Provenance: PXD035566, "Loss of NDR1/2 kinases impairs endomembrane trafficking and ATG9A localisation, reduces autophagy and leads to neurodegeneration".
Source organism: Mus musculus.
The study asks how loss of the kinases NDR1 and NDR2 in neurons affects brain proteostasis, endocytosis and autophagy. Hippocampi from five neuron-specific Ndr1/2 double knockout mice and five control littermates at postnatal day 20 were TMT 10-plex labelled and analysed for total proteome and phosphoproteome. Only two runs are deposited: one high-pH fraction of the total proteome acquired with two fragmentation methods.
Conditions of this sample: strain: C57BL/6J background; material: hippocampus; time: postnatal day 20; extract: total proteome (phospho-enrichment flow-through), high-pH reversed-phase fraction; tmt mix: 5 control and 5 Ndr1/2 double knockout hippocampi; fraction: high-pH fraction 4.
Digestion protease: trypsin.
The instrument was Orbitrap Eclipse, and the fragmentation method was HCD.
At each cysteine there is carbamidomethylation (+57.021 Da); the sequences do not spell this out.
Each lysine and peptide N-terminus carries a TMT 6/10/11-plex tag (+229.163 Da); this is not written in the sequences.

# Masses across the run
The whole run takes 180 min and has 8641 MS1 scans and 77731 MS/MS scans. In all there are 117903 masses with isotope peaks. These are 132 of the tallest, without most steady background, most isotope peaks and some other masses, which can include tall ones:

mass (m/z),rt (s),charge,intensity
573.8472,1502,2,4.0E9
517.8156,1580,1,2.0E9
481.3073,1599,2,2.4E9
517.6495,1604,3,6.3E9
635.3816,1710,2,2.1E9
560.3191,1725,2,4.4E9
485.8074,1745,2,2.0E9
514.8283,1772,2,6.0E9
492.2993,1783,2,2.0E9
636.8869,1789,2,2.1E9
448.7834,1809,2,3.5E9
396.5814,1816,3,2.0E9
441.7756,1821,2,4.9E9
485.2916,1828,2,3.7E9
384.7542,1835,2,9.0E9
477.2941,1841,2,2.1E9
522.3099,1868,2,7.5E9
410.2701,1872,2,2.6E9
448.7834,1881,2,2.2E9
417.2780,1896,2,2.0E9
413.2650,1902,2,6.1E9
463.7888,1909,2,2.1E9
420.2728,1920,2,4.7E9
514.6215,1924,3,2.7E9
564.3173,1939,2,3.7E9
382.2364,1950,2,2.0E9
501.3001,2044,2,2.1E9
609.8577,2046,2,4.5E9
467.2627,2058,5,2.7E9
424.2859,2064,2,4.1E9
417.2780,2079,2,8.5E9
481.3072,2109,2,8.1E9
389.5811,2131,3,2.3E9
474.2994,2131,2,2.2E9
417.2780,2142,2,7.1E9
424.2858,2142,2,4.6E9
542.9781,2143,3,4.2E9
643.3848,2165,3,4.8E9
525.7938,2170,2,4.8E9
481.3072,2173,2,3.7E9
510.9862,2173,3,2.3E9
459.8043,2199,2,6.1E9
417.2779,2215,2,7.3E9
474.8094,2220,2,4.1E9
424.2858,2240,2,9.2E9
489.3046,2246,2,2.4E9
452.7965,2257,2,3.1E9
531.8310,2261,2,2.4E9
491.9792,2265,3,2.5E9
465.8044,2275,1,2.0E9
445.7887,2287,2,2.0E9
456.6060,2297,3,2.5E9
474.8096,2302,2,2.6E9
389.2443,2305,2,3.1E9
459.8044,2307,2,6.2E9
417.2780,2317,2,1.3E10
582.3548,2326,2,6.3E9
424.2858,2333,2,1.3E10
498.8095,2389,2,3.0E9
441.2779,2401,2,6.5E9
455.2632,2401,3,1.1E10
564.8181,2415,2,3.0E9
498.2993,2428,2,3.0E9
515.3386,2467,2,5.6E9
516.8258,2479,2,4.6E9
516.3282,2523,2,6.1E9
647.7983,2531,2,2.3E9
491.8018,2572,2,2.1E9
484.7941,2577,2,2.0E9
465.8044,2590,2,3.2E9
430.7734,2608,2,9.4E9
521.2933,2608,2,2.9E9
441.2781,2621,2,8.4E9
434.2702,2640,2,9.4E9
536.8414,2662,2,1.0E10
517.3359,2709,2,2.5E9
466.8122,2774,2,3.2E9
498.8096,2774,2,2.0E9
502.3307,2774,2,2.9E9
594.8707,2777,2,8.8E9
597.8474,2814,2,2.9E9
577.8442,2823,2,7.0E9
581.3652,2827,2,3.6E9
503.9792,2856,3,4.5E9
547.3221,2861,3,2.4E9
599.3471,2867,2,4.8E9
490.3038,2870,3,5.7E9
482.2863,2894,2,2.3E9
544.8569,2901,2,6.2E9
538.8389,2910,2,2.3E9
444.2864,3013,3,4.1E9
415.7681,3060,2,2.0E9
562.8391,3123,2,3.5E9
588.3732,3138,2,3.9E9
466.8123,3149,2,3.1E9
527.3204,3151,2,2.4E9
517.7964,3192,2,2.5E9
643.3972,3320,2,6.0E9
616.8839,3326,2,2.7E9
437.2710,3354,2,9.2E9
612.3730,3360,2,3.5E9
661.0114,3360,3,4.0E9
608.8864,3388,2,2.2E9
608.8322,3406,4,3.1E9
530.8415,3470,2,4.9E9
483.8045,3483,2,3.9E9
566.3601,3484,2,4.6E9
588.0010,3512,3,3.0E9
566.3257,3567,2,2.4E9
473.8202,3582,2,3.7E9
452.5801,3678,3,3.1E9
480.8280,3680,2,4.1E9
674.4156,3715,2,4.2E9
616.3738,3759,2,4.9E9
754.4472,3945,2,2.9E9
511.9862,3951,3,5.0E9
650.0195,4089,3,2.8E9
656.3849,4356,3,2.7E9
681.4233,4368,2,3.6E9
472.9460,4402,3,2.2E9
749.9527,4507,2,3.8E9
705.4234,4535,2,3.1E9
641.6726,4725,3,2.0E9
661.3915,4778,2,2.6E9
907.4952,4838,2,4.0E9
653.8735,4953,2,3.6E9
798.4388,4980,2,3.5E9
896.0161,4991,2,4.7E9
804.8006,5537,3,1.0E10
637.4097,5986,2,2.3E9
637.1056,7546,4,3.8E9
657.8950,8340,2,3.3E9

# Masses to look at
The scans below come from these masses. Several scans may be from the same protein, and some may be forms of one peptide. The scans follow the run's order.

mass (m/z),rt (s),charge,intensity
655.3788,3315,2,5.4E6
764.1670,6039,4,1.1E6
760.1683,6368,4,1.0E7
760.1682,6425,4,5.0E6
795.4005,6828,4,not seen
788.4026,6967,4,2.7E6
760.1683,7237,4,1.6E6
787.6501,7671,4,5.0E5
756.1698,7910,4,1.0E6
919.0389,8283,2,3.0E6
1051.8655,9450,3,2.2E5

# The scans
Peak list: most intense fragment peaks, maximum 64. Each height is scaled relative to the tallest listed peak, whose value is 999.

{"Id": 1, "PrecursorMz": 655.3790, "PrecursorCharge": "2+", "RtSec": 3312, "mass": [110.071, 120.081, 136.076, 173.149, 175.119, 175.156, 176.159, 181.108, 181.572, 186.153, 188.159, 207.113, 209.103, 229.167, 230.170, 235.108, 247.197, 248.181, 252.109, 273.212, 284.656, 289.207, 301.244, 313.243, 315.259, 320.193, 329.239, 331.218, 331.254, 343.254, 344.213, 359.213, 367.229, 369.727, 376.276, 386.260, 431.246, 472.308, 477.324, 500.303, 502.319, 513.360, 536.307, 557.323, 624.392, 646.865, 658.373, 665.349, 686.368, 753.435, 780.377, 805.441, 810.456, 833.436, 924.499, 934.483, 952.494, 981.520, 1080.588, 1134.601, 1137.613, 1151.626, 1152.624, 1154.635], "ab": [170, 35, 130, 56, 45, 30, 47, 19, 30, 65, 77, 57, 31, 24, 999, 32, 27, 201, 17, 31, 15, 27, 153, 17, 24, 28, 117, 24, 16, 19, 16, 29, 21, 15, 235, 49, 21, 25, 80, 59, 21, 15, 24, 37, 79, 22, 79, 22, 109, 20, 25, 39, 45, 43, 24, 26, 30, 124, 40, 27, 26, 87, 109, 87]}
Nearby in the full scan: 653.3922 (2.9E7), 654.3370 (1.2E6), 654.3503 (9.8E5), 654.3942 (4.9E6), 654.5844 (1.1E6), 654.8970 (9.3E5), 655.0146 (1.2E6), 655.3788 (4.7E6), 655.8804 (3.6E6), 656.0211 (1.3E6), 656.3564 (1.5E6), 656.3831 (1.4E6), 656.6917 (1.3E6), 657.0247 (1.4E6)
Peptide call: VGNGEFTK
Estimated confidence: 99%
Alternatives: -
Protein: Lathosterol oxidase (Sc5d, O88822)
Fragment ions: 376.28 y1, 477.32 y2, 624.39 y3, 753.44 y4, 810.46 y5, 924.50 y6, 981.52 y7, 329.24 b1, 386.26 b2, 500.30 b3, 557.32 b4, 686.37 b5, 833.44 b6, 934.48 b7, 301.24 a1, 472.31 a3, 658.37 a5, 805.44 a6, 646.87 prec-NH3^2+, 120.08 F immonium, 230.17 cleaved tag

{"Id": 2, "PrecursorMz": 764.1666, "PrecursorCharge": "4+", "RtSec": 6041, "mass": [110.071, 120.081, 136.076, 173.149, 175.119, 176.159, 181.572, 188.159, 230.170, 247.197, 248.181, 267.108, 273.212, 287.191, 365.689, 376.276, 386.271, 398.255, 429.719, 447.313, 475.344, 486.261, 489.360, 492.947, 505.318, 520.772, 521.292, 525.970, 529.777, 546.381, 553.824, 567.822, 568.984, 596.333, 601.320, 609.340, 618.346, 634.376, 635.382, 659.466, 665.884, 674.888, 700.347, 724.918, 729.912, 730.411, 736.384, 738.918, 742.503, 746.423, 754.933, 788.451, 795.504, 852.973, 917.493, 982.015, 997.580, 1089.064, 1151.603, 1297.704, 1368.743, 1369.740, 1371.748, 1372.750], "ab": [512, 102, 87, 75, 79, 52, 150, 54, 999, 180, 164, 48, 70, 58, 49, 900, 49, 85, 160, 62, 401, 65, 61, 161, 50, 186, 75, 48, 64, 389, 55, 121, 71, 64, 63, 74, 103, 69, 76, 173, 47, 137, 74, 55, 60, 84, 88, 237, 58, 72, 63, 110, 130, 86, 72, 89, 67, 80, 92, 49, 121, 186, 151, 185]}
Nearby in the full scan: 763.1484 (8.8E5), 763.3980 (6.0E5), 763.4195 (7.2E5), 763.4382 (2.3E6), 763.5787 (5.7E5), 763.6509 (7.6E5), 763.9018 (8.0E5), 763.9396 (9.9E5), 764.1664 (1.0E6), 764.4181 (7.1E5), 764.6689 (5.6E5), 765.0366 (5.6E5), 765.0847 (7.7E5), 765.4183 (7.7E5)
Peptide call: RPIAQW(+15.99)HTLQVEEEVDAM(+15.99)LAVK
Estimated confidence: 90%
Alternatives: -
Protein: Synaptotagmin-1 (Syt1, P46096)
Fragment ions: 376.28 y1, 475.34 y2, 546.38 y3, 659.47 y4, 386.27 b1, 795.50 b5, 398.26 b5^2+, 997.58 b6, 567.82 b7^2+, 618.35 b8^2+, 674.89 b9^2+, 738.92 b10^2+, 492.95 b10^3+, 788.45 b11^2+, 525.97 b11^3+, 852.97 b12^2+, 568.98 b12^3+, 917.49 b13^2+, 982.02 b14^2+, 1089.06 b16^2+, 742.50 y5-CH4SO, 609.34 b8-H2O^2+, 665.88 b9-H2O^2+, 729.91 b10-H2O^2+, 730.41 b10-NH3^2+, 110.07 H immonium, 230.17 cleaved tag

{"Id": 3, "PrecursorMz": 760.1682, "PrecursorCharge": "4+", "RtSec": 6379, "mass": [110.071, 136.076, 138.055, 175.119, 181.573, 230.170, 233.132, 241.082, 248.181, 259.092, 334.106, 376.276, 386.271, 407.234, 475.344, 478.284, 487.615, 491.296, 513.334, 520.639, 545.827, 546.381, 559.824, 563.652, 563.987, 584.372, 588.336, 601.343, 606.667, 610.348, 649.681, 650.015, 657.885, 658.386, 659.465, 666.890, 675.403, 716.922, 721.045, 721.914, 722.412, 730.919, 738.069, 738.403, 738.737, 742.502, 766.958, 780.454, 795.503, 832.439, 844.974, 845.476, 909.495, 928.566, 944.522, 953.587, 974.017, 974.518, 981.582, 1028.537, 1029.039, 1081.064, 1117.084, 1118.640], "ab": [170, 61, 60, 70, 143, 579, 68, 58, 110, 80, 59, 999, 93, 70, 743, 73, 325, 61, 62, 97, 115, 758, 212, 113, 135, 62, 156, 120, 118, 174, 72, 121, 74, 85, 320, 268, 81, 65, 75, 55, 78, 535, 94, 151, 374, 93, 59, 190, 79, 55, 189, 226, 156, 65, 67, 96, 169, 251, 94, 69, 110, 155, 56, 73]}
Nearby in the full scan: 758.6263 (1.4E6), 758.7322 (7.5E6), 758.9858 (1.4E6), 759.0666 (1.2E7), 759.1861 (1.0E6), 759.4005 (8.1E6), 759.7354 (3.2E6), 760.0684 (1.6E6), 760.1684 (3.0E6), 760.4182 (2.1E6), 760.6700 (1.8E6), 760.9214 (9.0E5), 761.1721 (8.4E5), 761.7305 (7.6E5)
Compared with scan 2, this peptide measures about 15.99 Da lighter. Recurring here: that scan's b1, b5, y1, y2, y3 and y4. Moved by the same mass, divided by the ion's charge: scan 2's b6 to 981.58, b7^2+ to 559.82, b8^2+ to 610.35, b9^2+ to 666.89, b10^2+ to 730.92.
Peptide call: RPIAQWHTLQVEEEVDAM(+15.99)LAVK
Estimated confidence: 99%
Alternatives: -
Protein: Synaptotagmin-1 (Syt1, P46096)
Fragment ions: 376.28 y1, 475.34 y2, 546.38 y3, 659.47 y4, 1029.04 y16^2+, 386.27 b1, 795.50 b5, 981.58 b6, 491.30 b6^2+, 1118.64 b7, 559.82 b7^2+, 610.35 b8^2+, 407.23 b8^3+, 666.89 b9^2+, 730.92 b10^2+, 487.62 b10^3+, 780.45 b11^2+, 520.64 b11^3+, 844.97 b12^2+, 563.65 b12^3+, 909.50 b13^2+, 606.67 b13^3+, 974.02 b14^2+, 649.68 b14^3+, 1081.06 b16^2+, 721.05 b16^3+, 742.50 y5-CH4SO, 928.57 y7-CH4SO, 601.34 b8-H2O^2+, 657.89 b9-H2O^2+, 721.91 b10-H2O^2+, 722.41 b10-NH3^2+, 953.59 a6, 241.08 internal-EE-H2O, 259.09 internal-EE, 334.11 internal-DAM(+15.99), 110.07 H immonium, 230.17 cleaved tag, 563.99 b12^3+ 13C, 650.02 b14^3+ 13C, 658.39 b9-H2O^2+ 13C, 845.48 b12^2+ 13C, 974.52 b14^2+ 13C

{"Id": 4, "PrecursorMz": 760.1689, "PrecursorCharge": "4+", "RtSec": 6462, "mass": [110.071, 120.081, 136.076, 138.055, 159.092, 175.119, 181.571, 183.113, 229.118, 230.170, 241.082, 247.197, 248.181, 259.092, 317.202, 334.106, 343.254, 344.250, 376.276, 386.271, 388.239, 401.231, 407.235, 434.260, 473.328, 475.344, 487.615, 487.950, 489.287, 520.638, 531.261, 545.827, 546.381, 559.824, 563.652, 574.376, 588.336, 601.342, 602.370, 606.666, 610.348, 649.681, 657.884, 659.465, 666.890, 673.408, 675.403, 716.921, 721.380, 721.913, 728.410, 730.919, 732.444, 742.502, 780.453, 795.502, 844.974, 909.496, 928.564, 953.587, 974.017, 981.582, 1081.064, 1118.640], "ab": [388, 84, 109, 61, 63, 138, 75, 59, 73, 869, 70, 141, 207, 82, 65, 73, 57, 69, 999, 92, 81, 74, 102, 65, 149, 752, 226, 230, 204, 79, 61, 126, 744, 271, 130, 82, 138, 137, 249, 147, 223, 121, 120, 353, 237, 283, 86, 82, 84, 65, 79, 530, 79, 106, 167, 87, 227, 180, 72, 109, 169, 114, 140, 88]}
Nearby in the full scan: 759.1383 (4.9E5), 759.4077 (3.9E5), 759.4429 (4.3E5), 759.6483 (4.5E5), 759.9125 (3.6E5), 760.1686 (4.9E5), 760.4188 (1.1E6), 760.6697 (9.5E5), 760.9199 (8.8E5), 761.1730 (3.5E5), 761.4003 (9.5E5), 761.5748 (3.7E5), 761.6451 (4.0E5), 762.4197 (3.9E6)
Same precursor as scan 3. Shared peaks include that scan's b13^3+, b14^2+, b14^3+, b16^2+, y1, y2, y3 and y4.
Peptide call: RPIAQWHTLQVEEEVDAM(+15.99)LAVK
Estimated confidence: 99%
Alternatives: -
Protein: Synaptotagmin-1 (Syt1, P46096)
Fragment ions: 376.28 y1, 475.34 y2, 546.38 y3, 659.47 y4, 386.27 b1, 795.50 b5, 981.58 b6, 1118.64 b7, 559.82 b7^2+, 610.35 b8^2+, 407.24 b8^3+, 666.89 b9^2+, 730.92 b10^2+, 487.62 b10^3+, 780.45 b11^2+, 520.64 b11^3+, 844.97 b12^2+, 563.65 b12^3+, 909.50 b13^2+, 606.67 b13^3+, 974.02 b14^2+, 649.68 b14^3+, 1081.06 b16^2+, 742.50 y5-CH4SO, 928.56 y7-CH4SO, 601.34 b8-H2O^2+, 657.88 b9-H2O^2+, 721.91 b10-H2O^2+, 953.59 a6, 229.12 internal-VE, 241.08 internal-EE-H2O, 259.09 internal-EE, 334.11 internal-DAM(+15.99), 110.07 H immonium, 159.09 W immonium, 230.17 cleaved tag, 487.95 b10^3+ 13C

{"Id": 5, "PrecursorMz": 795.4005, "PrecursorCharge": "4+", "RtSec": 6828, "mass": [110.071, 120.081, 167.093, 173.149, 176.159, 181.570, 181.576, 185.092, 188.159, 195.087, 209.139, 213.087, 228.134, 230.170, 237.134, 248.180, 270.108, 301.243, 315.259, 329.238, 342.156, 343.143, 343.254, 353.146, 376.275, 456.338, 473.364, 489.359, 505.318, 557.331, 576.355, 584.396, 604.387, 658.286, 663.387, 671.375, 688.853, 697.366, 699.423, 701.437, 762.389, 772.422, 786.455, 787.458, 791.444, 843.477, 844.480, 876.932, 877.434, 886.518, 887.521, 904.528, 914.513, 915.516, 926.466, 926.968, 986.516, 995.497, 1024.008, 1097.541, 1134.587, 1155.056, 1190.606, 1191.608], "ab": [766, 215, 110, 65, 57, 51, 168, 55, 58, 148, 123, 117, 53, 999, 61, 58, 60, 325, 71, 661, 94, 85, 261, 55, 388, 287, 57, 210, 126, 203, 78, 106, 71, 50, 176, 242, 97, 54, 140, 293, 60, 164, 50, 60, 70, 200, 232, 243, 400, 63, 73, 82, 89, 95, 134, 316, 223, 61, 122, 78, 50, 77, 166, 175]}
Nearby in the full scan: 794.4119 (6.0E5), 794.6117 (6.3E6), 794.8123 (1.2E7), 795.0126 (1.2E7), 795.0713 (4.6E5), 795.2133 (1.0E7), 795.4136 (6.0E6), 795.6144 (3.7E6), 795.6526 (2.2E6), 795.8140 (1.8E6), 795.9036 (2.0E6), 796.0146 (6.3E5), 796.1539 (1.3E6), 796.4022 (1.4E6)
Peptide call: VPMNTVDFGHVTEEW(+31.99)RDLQSAEK
Estimated confidence: 85%
Alternatives: -
Protein: Synaptotagmin-1 (Syt1, P46096)
Fragment ions: 376.28 y1, 505.32 y2, 576.36 y3, 663.39 y4, 791.44 y5, 904.53 y6, 697.37 y9^2+, 876.93 y12^2+, 926.47 y13^2+, 329.24 b1, 557.33 b3, 671.38 b4, 772.42 b5, 986.52 b7, 1190.61 b9, 886.52 y6-H2O, 688.85 y9-NH3^2+, 301.24 a1, 167.09 internal-GH-CO, 195.09 internal-GH, 209.14 internal-HV-CO, 237.13 internal-HV, 342.16 internal-FGH, 343.14 internal-PMN, 658.29 internal-PMNTVD, 110.07 H immonium, 120.08 F immonium, 230.17 cleaved tag, 877.43 y12^2+ 13C, 1191.61 b9 13C

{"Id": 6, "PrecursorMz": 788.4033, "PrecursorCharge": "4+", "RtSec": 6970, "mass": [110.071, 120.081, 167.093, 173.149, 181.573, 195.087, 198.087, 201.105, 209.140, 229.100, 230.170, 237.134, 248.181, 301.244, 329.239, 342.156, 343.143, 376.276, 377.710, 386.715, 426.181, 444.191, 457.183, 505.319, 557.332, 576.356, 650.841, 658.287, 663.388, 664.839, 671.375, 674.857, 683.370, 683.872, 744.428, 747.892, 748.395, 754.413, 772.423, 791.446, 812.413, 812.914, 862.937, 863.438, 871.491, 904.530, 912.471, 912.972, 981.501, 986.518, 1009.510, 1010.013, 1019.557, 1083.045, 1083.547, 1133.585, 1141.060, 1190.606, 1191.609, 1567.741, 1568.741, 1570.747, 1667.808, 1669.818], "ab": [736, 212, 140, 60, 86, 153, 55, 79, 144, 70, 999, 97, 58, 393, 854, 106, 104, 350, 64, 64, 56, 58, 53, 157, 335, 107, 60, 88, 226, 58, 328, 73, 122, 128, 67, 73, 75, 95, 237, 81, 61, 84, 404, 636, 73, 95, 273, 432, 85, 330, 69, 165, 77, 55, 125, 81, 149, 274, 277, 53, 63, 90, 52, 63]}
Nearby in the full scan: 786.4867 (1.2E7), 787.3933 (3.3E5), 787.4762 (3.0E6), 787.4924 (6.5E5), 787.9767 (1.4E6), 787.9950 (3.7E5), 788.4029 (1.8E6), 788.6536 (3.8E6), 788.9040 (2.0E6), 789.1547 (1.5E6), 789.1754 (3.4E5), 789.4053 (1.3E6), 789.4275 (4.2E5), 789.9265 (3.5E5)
Compared with scan 5, this peptide measures about 27.99 Da lighter. Recurring here: that scan's b7, b9, y1, y2, y3, y4, y5 and y6. Moved by the same mass, divided by the ion's charge: that scan's y9^2+ to 683.37, y12^2+ to 862.94, y13^2+ to 912.47.
Peptide call: VPMNTVDFGHVTEEW(+3.99)RDLQSAEK
Estimated confidence: 85%
Alternatives: -
Protein: Synaptotagmin-1 (Syt1, P46096)
Fragment ions: 376.28 y1, 505.32 y2, 576.36 y3, 663.39 y4, 791.45 y5, 904.53 y6, 1019.56 y7, 683.37 y9^2+, 747.89 y10^2+, 812.41 y11^2+, 862.94 y12^2+, 912.47 y13^2+, 1009.51 y15^2+, 1083.05 y16^2+, 329.24 b1, 557.33 b3, 671.38 b4, 772.42 b5, 871.49 b6, 986.52 b7, 1133.59 b8, 1190.61 b9, 674.86 y9-NH3^2+, 754.41 b5-H2O, 301.24 a1, 744.43 a5, 167.09 internal-GH-CO, 195.09 internal-GH, 201.11 internal-PM-CO, 209.14 internal-HV-CO, 229.10 internal-PM, 237.13 internal-HV, 342.16 internal-FGH, 343.14 internal-PMN, 444.19 internal-PMNT, 457.18 internal-DFGH, 658.29 internal-PMNTVD, 110.07 H immonium, 120.08 F immonium, 230.17 cleaved tag, 683.87 y9^2+ 13C, 748.40 y10^2+ 13C, 812.91 y11^2+ 13C, 863.44 y12^2+ 13C, 912.97 y13^2+ 13C, 1010.01 y15^2+ 13C, 1083.55 y16^2+ 13C, 1191.61 b9 13C

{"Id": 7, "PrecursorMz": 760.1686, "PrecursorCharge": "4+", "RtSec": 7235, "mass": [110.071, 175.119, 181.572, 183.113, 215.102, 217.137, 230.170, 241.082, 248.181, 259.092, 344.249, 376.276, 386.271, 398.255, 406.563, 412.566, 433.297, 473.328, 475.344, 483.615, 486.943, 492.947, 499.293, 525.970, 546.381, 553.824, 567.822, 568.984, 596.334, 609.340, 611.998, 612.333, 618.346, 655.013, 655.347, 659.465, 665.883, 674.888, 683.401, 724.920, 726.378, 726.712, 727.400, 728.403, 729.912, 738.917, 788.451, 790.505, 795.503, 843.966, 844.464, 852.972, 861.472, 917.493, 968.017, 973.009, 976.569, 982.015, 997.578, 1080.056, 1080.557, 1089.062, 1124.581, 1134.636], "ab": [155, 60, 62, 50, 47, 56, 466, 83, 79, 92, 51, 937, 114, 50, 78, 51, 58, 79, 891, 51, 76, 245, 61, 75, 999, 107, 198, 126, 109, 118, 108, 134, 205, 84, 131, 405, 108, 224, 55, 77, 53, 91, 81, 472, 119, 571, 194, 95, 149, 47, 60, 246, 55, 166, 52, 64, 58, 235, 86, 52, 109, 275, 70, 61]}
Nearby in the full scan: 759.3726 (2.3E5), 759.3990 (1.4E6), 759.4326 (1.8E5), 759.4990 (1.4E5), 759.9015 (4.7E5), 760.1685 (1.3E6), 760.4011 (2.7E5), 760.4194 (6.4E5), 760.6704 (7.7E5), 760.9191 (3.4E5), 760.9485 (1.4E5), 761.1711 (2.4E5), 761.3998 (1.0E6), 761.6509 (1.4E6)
Same precursor as scan 4, but 13 min later. A modification may sit on another residue here, which would move the fragments between the two sites. The peaks in common include scan 4's b1, b5, y1, y2, y3 and y4.
Peptide call: RPIAQW(+15.99)HTLQVEEEVDAMLAVK
Estimated confidence: 90%
Alternatives: -
Protein: Synaptotagmin-1 (Syt1, P46096)
Fragment ions: 376.28 y1, 475.34 y2, 546.38 y3, 659.47 y4, 790.51 y5, 976.57 y7, 386.27 b1, 795.50 b5, 398.26 b5^2+, 997.58 b6, 499.29 b6^2+, 1134.64 b7, 567.82 b7^2+, 618.35 b8^2+, 412.57 b8^3+, 674.89 b9^2+, 738.92 b10^2+, 492.95 b10^3+, 788.45 b11^2+, 525.97 b11^3+, 852.97 b12^2+, 568.98 b12^3+, 917.49 b13^2+, 612.00 b13^3+, 982.02 b14^2+, 655.01 b14^3+, 1089.06 b16^2+, 726.38 b16^3+, 1124.58 b17^2+, 609.34 b8-H2O^2+, 665.88 b9-H2O^2+, 729.91 b10-H2O^2+, 843.97 b12-H2O^2+, 844.46 b12-NH3^2+, 973.01 b14-H2O^2+, 1080.06 b16-H2O^2+, 1080.56 b16-NH3^2+, 215.10 internal-VD, 241.08 internal-EE-H2O, 259.09 internal-EE, 110.07 H immonium, 230.17 cleaved tag, 612.33 b13^3+ 13C, 655.35 b14^3+ 13C, 726.71 b16^3+ 13C

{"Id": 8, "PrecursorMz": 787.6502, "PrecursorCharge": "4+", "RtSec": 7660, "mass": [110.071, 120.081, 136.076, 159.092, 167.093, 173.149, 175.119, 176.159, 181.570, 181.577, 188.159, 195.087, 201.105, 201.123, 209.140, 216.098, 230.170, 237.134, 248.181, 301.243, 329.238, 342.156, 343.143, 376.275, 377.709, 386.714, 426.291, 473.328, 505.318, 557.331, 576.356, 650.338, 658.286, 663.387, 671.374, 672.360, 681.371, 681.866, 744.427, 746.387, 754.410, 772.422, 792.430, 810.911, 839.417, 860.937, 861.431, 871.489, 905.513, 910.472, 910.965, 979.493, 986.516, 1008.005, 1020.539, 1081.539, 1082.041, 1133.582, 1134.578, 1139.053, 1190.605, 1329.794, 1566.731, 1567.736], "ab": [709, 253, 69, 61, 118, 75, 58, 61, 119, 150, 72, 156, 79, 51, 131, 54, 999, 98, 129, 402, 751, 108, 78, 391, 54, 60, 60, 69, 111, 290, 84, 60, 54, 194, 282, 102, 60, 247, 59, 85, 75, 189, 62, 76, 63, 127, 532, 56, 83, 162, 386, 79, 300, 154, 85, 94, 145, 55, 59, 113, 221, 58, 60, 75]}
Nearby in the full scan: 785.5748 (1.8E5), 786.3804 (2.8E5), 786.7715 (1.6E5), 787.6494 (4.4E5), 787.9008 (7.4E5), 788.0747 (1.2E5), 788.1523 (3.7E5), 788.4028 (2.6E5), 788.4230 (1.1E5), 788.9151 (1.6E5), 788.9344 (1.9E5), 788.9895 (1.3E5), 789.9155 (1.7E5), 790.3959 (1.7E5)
Relative to scan 6, the neutral mass is about 3.01 Da lighter. The peaks in common include scan 6's b6, b7, b8, b9, y1, y2, y3 and y4. Shifted by that mass, divided by the ion's charge: that scan's y9^2+ to 681.87, y10^2+ to 746.39, y11^2+ to 810.91, y12^2+ to 861.43, y13^2+ to 910.97.
Peptide call: VPMNTVDFGHVTEEWRDLQ(+0.98)SAEK
Estimated confidence: 99%
Alternatives: -
Protein: Synaptotagmin-1 (Syt1, P46096)
Fragment ions: 376.28 y1, 505.32 y2, 576.36 y3, 663.39 y4, 792.43 y5, 905.51 y6, 1020.54 y7, 681.87 y9^2+, 746.39 y10^2+, 810.91 y11^2+, 861.43 y12^2+, 910.97 y13^2+, 979.49 y14^2+, 1008.01 y15^2+, 1081.54 y16^2+, 1139.05 y17^2+, 329.24 b1, 426.29 b2, 557.33 b3, 671.37 b4, 772.42 b5, 871.49 b6, 986.52 b7, 1133.58 b8, 1190.61 b9, 754.41 b5-H2O, 301.24 a1, 744.43 a5, 167.09 internal-GH-CO, 195.09 internal-GH, 201.12 internal-TV, 209.14 internal-HV-CO, 216.10 internal-NT, 237.13 internal-HV, 342.16 internal-FGH, 343.14 internal-PMN, 658.29 internal-PMNTVD, 110.07 H immonium, 120.08 F immonium, 159.09 W immonium, 230.17 cleaved tag, 1082.04 y16^2+ 13C, 1134.58 b8 13C

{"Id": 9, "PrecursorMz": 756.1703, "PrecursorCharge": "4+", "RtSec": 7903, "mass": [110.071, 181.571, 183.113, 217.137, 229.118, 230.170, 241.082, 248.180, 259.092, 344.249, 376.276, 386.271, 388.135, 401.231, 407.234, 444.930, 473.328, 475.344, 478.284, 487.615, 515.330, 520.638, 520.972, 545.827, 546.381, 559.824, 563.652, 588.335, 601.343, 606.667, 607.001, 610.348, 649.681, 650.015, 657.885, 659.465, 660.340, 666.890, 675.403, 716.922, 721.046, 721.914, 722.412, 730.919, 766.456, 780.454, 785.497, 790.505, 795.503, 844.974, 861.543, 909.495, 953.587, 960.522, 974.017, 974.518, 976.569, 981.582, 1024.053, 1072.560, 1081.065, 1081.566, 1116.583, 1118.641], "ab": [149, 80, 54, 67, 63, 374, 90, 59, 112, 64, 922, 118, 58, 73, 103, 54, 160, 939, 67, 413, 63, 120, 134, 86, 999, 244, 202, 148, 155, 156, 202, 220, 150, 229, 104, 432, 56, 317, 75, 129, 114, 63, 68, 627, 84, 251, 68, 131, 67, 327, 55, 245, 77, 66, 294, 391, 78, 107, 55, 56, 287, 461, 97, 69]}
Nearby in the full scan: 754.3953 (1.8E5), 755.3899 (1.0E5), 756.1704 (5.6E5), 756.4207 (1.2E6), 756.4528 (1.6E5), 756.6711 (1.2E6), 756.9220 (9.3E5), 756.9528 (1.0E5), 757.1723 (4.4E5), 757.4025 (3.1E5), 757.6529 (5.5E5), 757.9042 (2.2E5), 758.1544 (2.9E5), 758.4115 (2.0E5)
Compared with scan 3, this peptide measures about 15.99 Da lighter. The peaks in common include that scan's b14^2+, b14^3+, b16^2+, b16^3+, y1, y2, y3 and y4.
Peptide call: RPIAQWHTLQVEEEVDAMLAVK
Estimated confidence: 99%
Alternatives: -
Protein: Synaptotagmin-1 (Syt1, P46096)
Fragment ions: 376.28 y1, 475.34 y2, 546.38 y3, 659.47 y4, 790.51 y5, 861.54 y6, 976.57 y7, 386.27 b1, 795.50 b5, 981.58 b6, 1118.64 b7, 559.82 b7^2+, 610.35 b8^2+, 407.23 b8^3+, 666.89 b9^2+, 444.93 b9^3+, 730.92 b10^2+, 487.62 b10^3+, 780.45 b11^2+, 520.64 b11^3+, 844.97 b12^2+, 563.65 b12^3+, 909.50 b13^2+, 606.67 b13^3+, 974.02 b14^2+, 649.68 b14^3+, 1081.07 b16^2+, 721.05 b16^3+, 1116.58 b17^2+, 601.34 b8-H2O^2+, 657.89 b9-H2O^2+, 721.91 b10-H2O^2+, 722.41 b10-NH3^2+, 1072.56 b16-NH3^2+, 953.59 a6, 229.12 internal-VE, 241.08 internal-EE-H2O, 259.09 internal-EE, 388.14 internal-EEE, 110.07 H immonium, 230.17 cleaved tag, 520.97 b11^3+ 13C, 607.00 b13^3+ 13C, 650.02 b14^3+ 13C, 974.52 b14^2+ 13C, 1081.57 b16^2+ 13C

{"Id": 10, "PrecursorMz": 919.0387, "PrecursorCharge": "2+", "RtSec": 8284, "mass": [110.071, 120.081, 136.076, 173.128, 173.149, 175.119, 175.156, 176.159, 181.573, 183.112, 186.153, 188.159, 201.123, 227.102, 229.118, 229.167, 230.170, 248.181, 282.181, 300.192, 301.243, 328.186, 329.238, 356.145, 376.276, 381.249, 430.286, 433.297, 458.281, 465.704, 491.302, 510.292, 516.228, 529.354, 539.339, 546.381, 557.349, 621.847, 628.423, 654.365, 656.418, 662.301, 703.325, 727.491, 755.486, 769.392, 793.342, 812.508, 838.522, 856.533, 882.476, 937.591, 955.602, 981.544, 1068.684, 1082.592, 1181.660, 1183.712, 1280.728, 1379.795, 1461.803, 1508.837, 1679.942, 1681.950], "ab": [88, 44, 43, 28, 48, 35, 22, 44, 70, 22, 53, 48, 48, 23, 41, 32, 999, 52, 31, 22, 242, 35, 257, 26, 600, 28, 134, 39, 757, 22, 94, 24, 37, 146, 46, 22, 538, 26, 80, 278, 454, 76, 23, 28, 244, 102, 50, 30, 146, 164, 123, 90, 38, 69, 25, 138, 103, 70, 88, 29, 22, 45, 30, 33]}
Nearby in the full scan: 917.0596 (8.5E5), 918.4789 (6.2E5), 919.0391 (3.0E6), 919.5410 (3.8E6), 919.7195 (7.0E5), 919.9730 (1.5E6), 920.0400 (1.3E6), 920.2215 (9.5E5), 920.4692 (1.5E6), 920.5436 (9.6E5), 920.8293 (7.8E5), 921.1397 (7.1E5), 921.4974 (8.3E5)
Peptide call: VQ(+0.98)VVVTVLDYDK
Estimated confidence: 99%
Alternatives: -
Protein: Synaptotagmin-1 (Syt1, P46096) (or a close relative)
Fragment ions: 376.28 y1, 491.30 y2, 654.37 y3, 769.39 y4, 882.48 y5, 981.54 y6, 1082.59 y7, 1181.66 y8, 1280.73 y9, 1379.80 y10, 1508.84 y11, 329.24 b1, 458.28 b2, 557.35 b3, 656.42 b4, 755.49 b5, 856.53 b6, 955.60 b7, 1068.68 b8, 1183.71 b9, 1461.80 b11, 539.34 b3-H2O, 838.52 b6-H2O, 937.59 b7-H2O, 301.24 a1, 430.29 a2, 529.35 a3, 628.42 a4, 727.49 a5, 173.13 internal-VT-CO, 183.11 internal-VT-H2O, 201.12 internal-VT, 229.12 internal-Q(+0.98)V, 282.18 internal-VVT-H2O, 300.19 internal-VVT, 328.19 internal-Q(+0.98)VV, 136.08 Y immonium, 230.17 cleaved tag

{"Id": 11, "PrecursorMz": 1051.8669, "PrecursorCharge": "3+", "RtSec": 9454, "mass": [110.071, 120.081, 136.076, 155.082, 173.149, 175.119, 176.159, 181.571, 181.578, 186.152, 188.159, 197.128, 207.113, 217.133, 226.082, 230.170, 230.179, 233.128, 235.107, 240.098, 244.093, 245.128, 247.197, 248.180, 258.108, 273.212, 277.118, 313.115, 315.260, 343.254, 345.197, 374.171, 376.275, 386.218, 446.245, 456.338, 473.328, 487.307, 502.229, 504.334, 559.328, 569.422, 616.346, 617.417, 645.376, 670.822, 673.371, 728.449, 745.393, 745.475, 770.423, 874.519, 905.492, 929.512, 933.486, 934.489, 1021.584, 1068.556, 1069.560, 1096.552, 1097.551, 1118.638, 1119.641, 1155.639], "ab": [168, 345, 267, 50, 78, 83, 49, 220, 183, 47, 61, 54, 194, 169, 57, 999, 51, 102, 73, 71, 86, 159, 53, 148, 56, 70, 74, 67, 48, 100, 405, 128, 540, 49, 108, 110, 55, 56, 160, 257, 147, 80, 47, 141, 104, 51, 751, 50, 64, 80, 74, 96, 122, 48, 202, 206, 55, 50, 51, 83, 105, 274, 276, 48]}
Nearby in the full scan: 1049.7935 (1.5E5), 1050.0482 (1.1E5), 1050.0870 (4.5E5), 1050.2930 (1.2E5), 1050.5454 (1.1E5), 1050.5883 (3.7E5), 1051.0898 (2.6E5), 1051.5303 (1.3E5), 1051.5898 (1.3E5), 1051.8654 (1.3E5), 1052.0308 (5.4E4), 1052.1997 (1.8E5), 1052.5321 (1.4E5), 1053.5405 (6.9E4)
Peptide call: N(+0.98)TLNPYYNESFSFEVPFEQIQK
Estimated confidence: 99%
Alternatives: -
Protein: Synaptotagmin-1 (Syt1, P46096)
Fragment ions: 376.28 y1, 504.33 y2, 617.42 y3, 745.48 y4, 874.52 y5, 1021.58 y6, 1118.64 y7, 345.20 b1, 446.25 b2, 559.33 b3, 673.37 b4, 770.42 b5, 933.49 b6, 1096.55 b7, 487.31 y2-NH3, 728.45 y4-NH3, 645.38 a4, 905.49 a6, 1068.56 a7, 197.13 internal-VP, 207.11 internal-SF-CO, 217.13 internal-PF-CO, 226.08 internal-NE-H2O, 235.11 internal-SF, 240.10 internal-EQ-H2O, 244.09 internal-NE, 245.13 internal-PF, 258.11 internal-EQ, 277.12 internal-FE, 374.17 internal-PFE, 502.23 internal-PFEQ, 120.08 F immonium, 136.08 Y immonium, 230.17 cleaved tag, 934.49 b6 13C, 1069.56 a7 13C, 1097.55 b7 13C, 1119.64 y7 13C

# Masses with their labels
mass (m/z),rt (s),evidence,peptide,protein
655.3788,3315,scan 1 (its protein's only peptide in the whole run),VGNGEFTK,Sc5d (rests on one peptide)
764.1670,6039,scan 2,RPIAQW(+15.99)HTLQVEEEVDAM(+15.99)LAVK,Syt1
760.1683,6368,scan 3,RPIAQWHTLQVEEEVDAM(+15.99)LAVK,Syt1
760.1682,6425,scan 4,RPIAQWHTLQVEEEVDAM(+15.99)LAVK,Syt1
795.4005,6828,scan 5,VPMNTVDFGHVTEEW(+31.99)RDLQSAEK,Syt1
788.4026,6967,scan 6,VPMNTVDFGHVTEEW(+3.99)RDLQSAEK,Syt1
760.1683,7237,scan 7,RPIAQW(+15.99)HTLQVEEEVDAMLAVK,Syt1
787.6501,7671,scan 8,VPMNTVDFGHVTEEWRDLQ(+0.98)SAEK,Syt1
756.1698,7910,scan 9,RPIAQWHTLQVEEEVDAMLAVK,Syt1
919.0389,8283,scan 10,VQ(+0.98)VVVTVLDYDK,Syt1 (or a close relative)
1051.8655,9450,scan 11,N(+0.98)TLNPYYNESFSFEVPFEQIQK,Syt1

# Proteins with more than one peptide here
- Scans 2, 3, 4, 5, 6, 7, 8, 9, 10 and 11: 4 peptides of Synaptotagmin-1 (Syt1, P46096). These scans cover residues 245-267, 333-366 and 399-420 of its 421 residues. 1 of the peptides could also come from a close relative.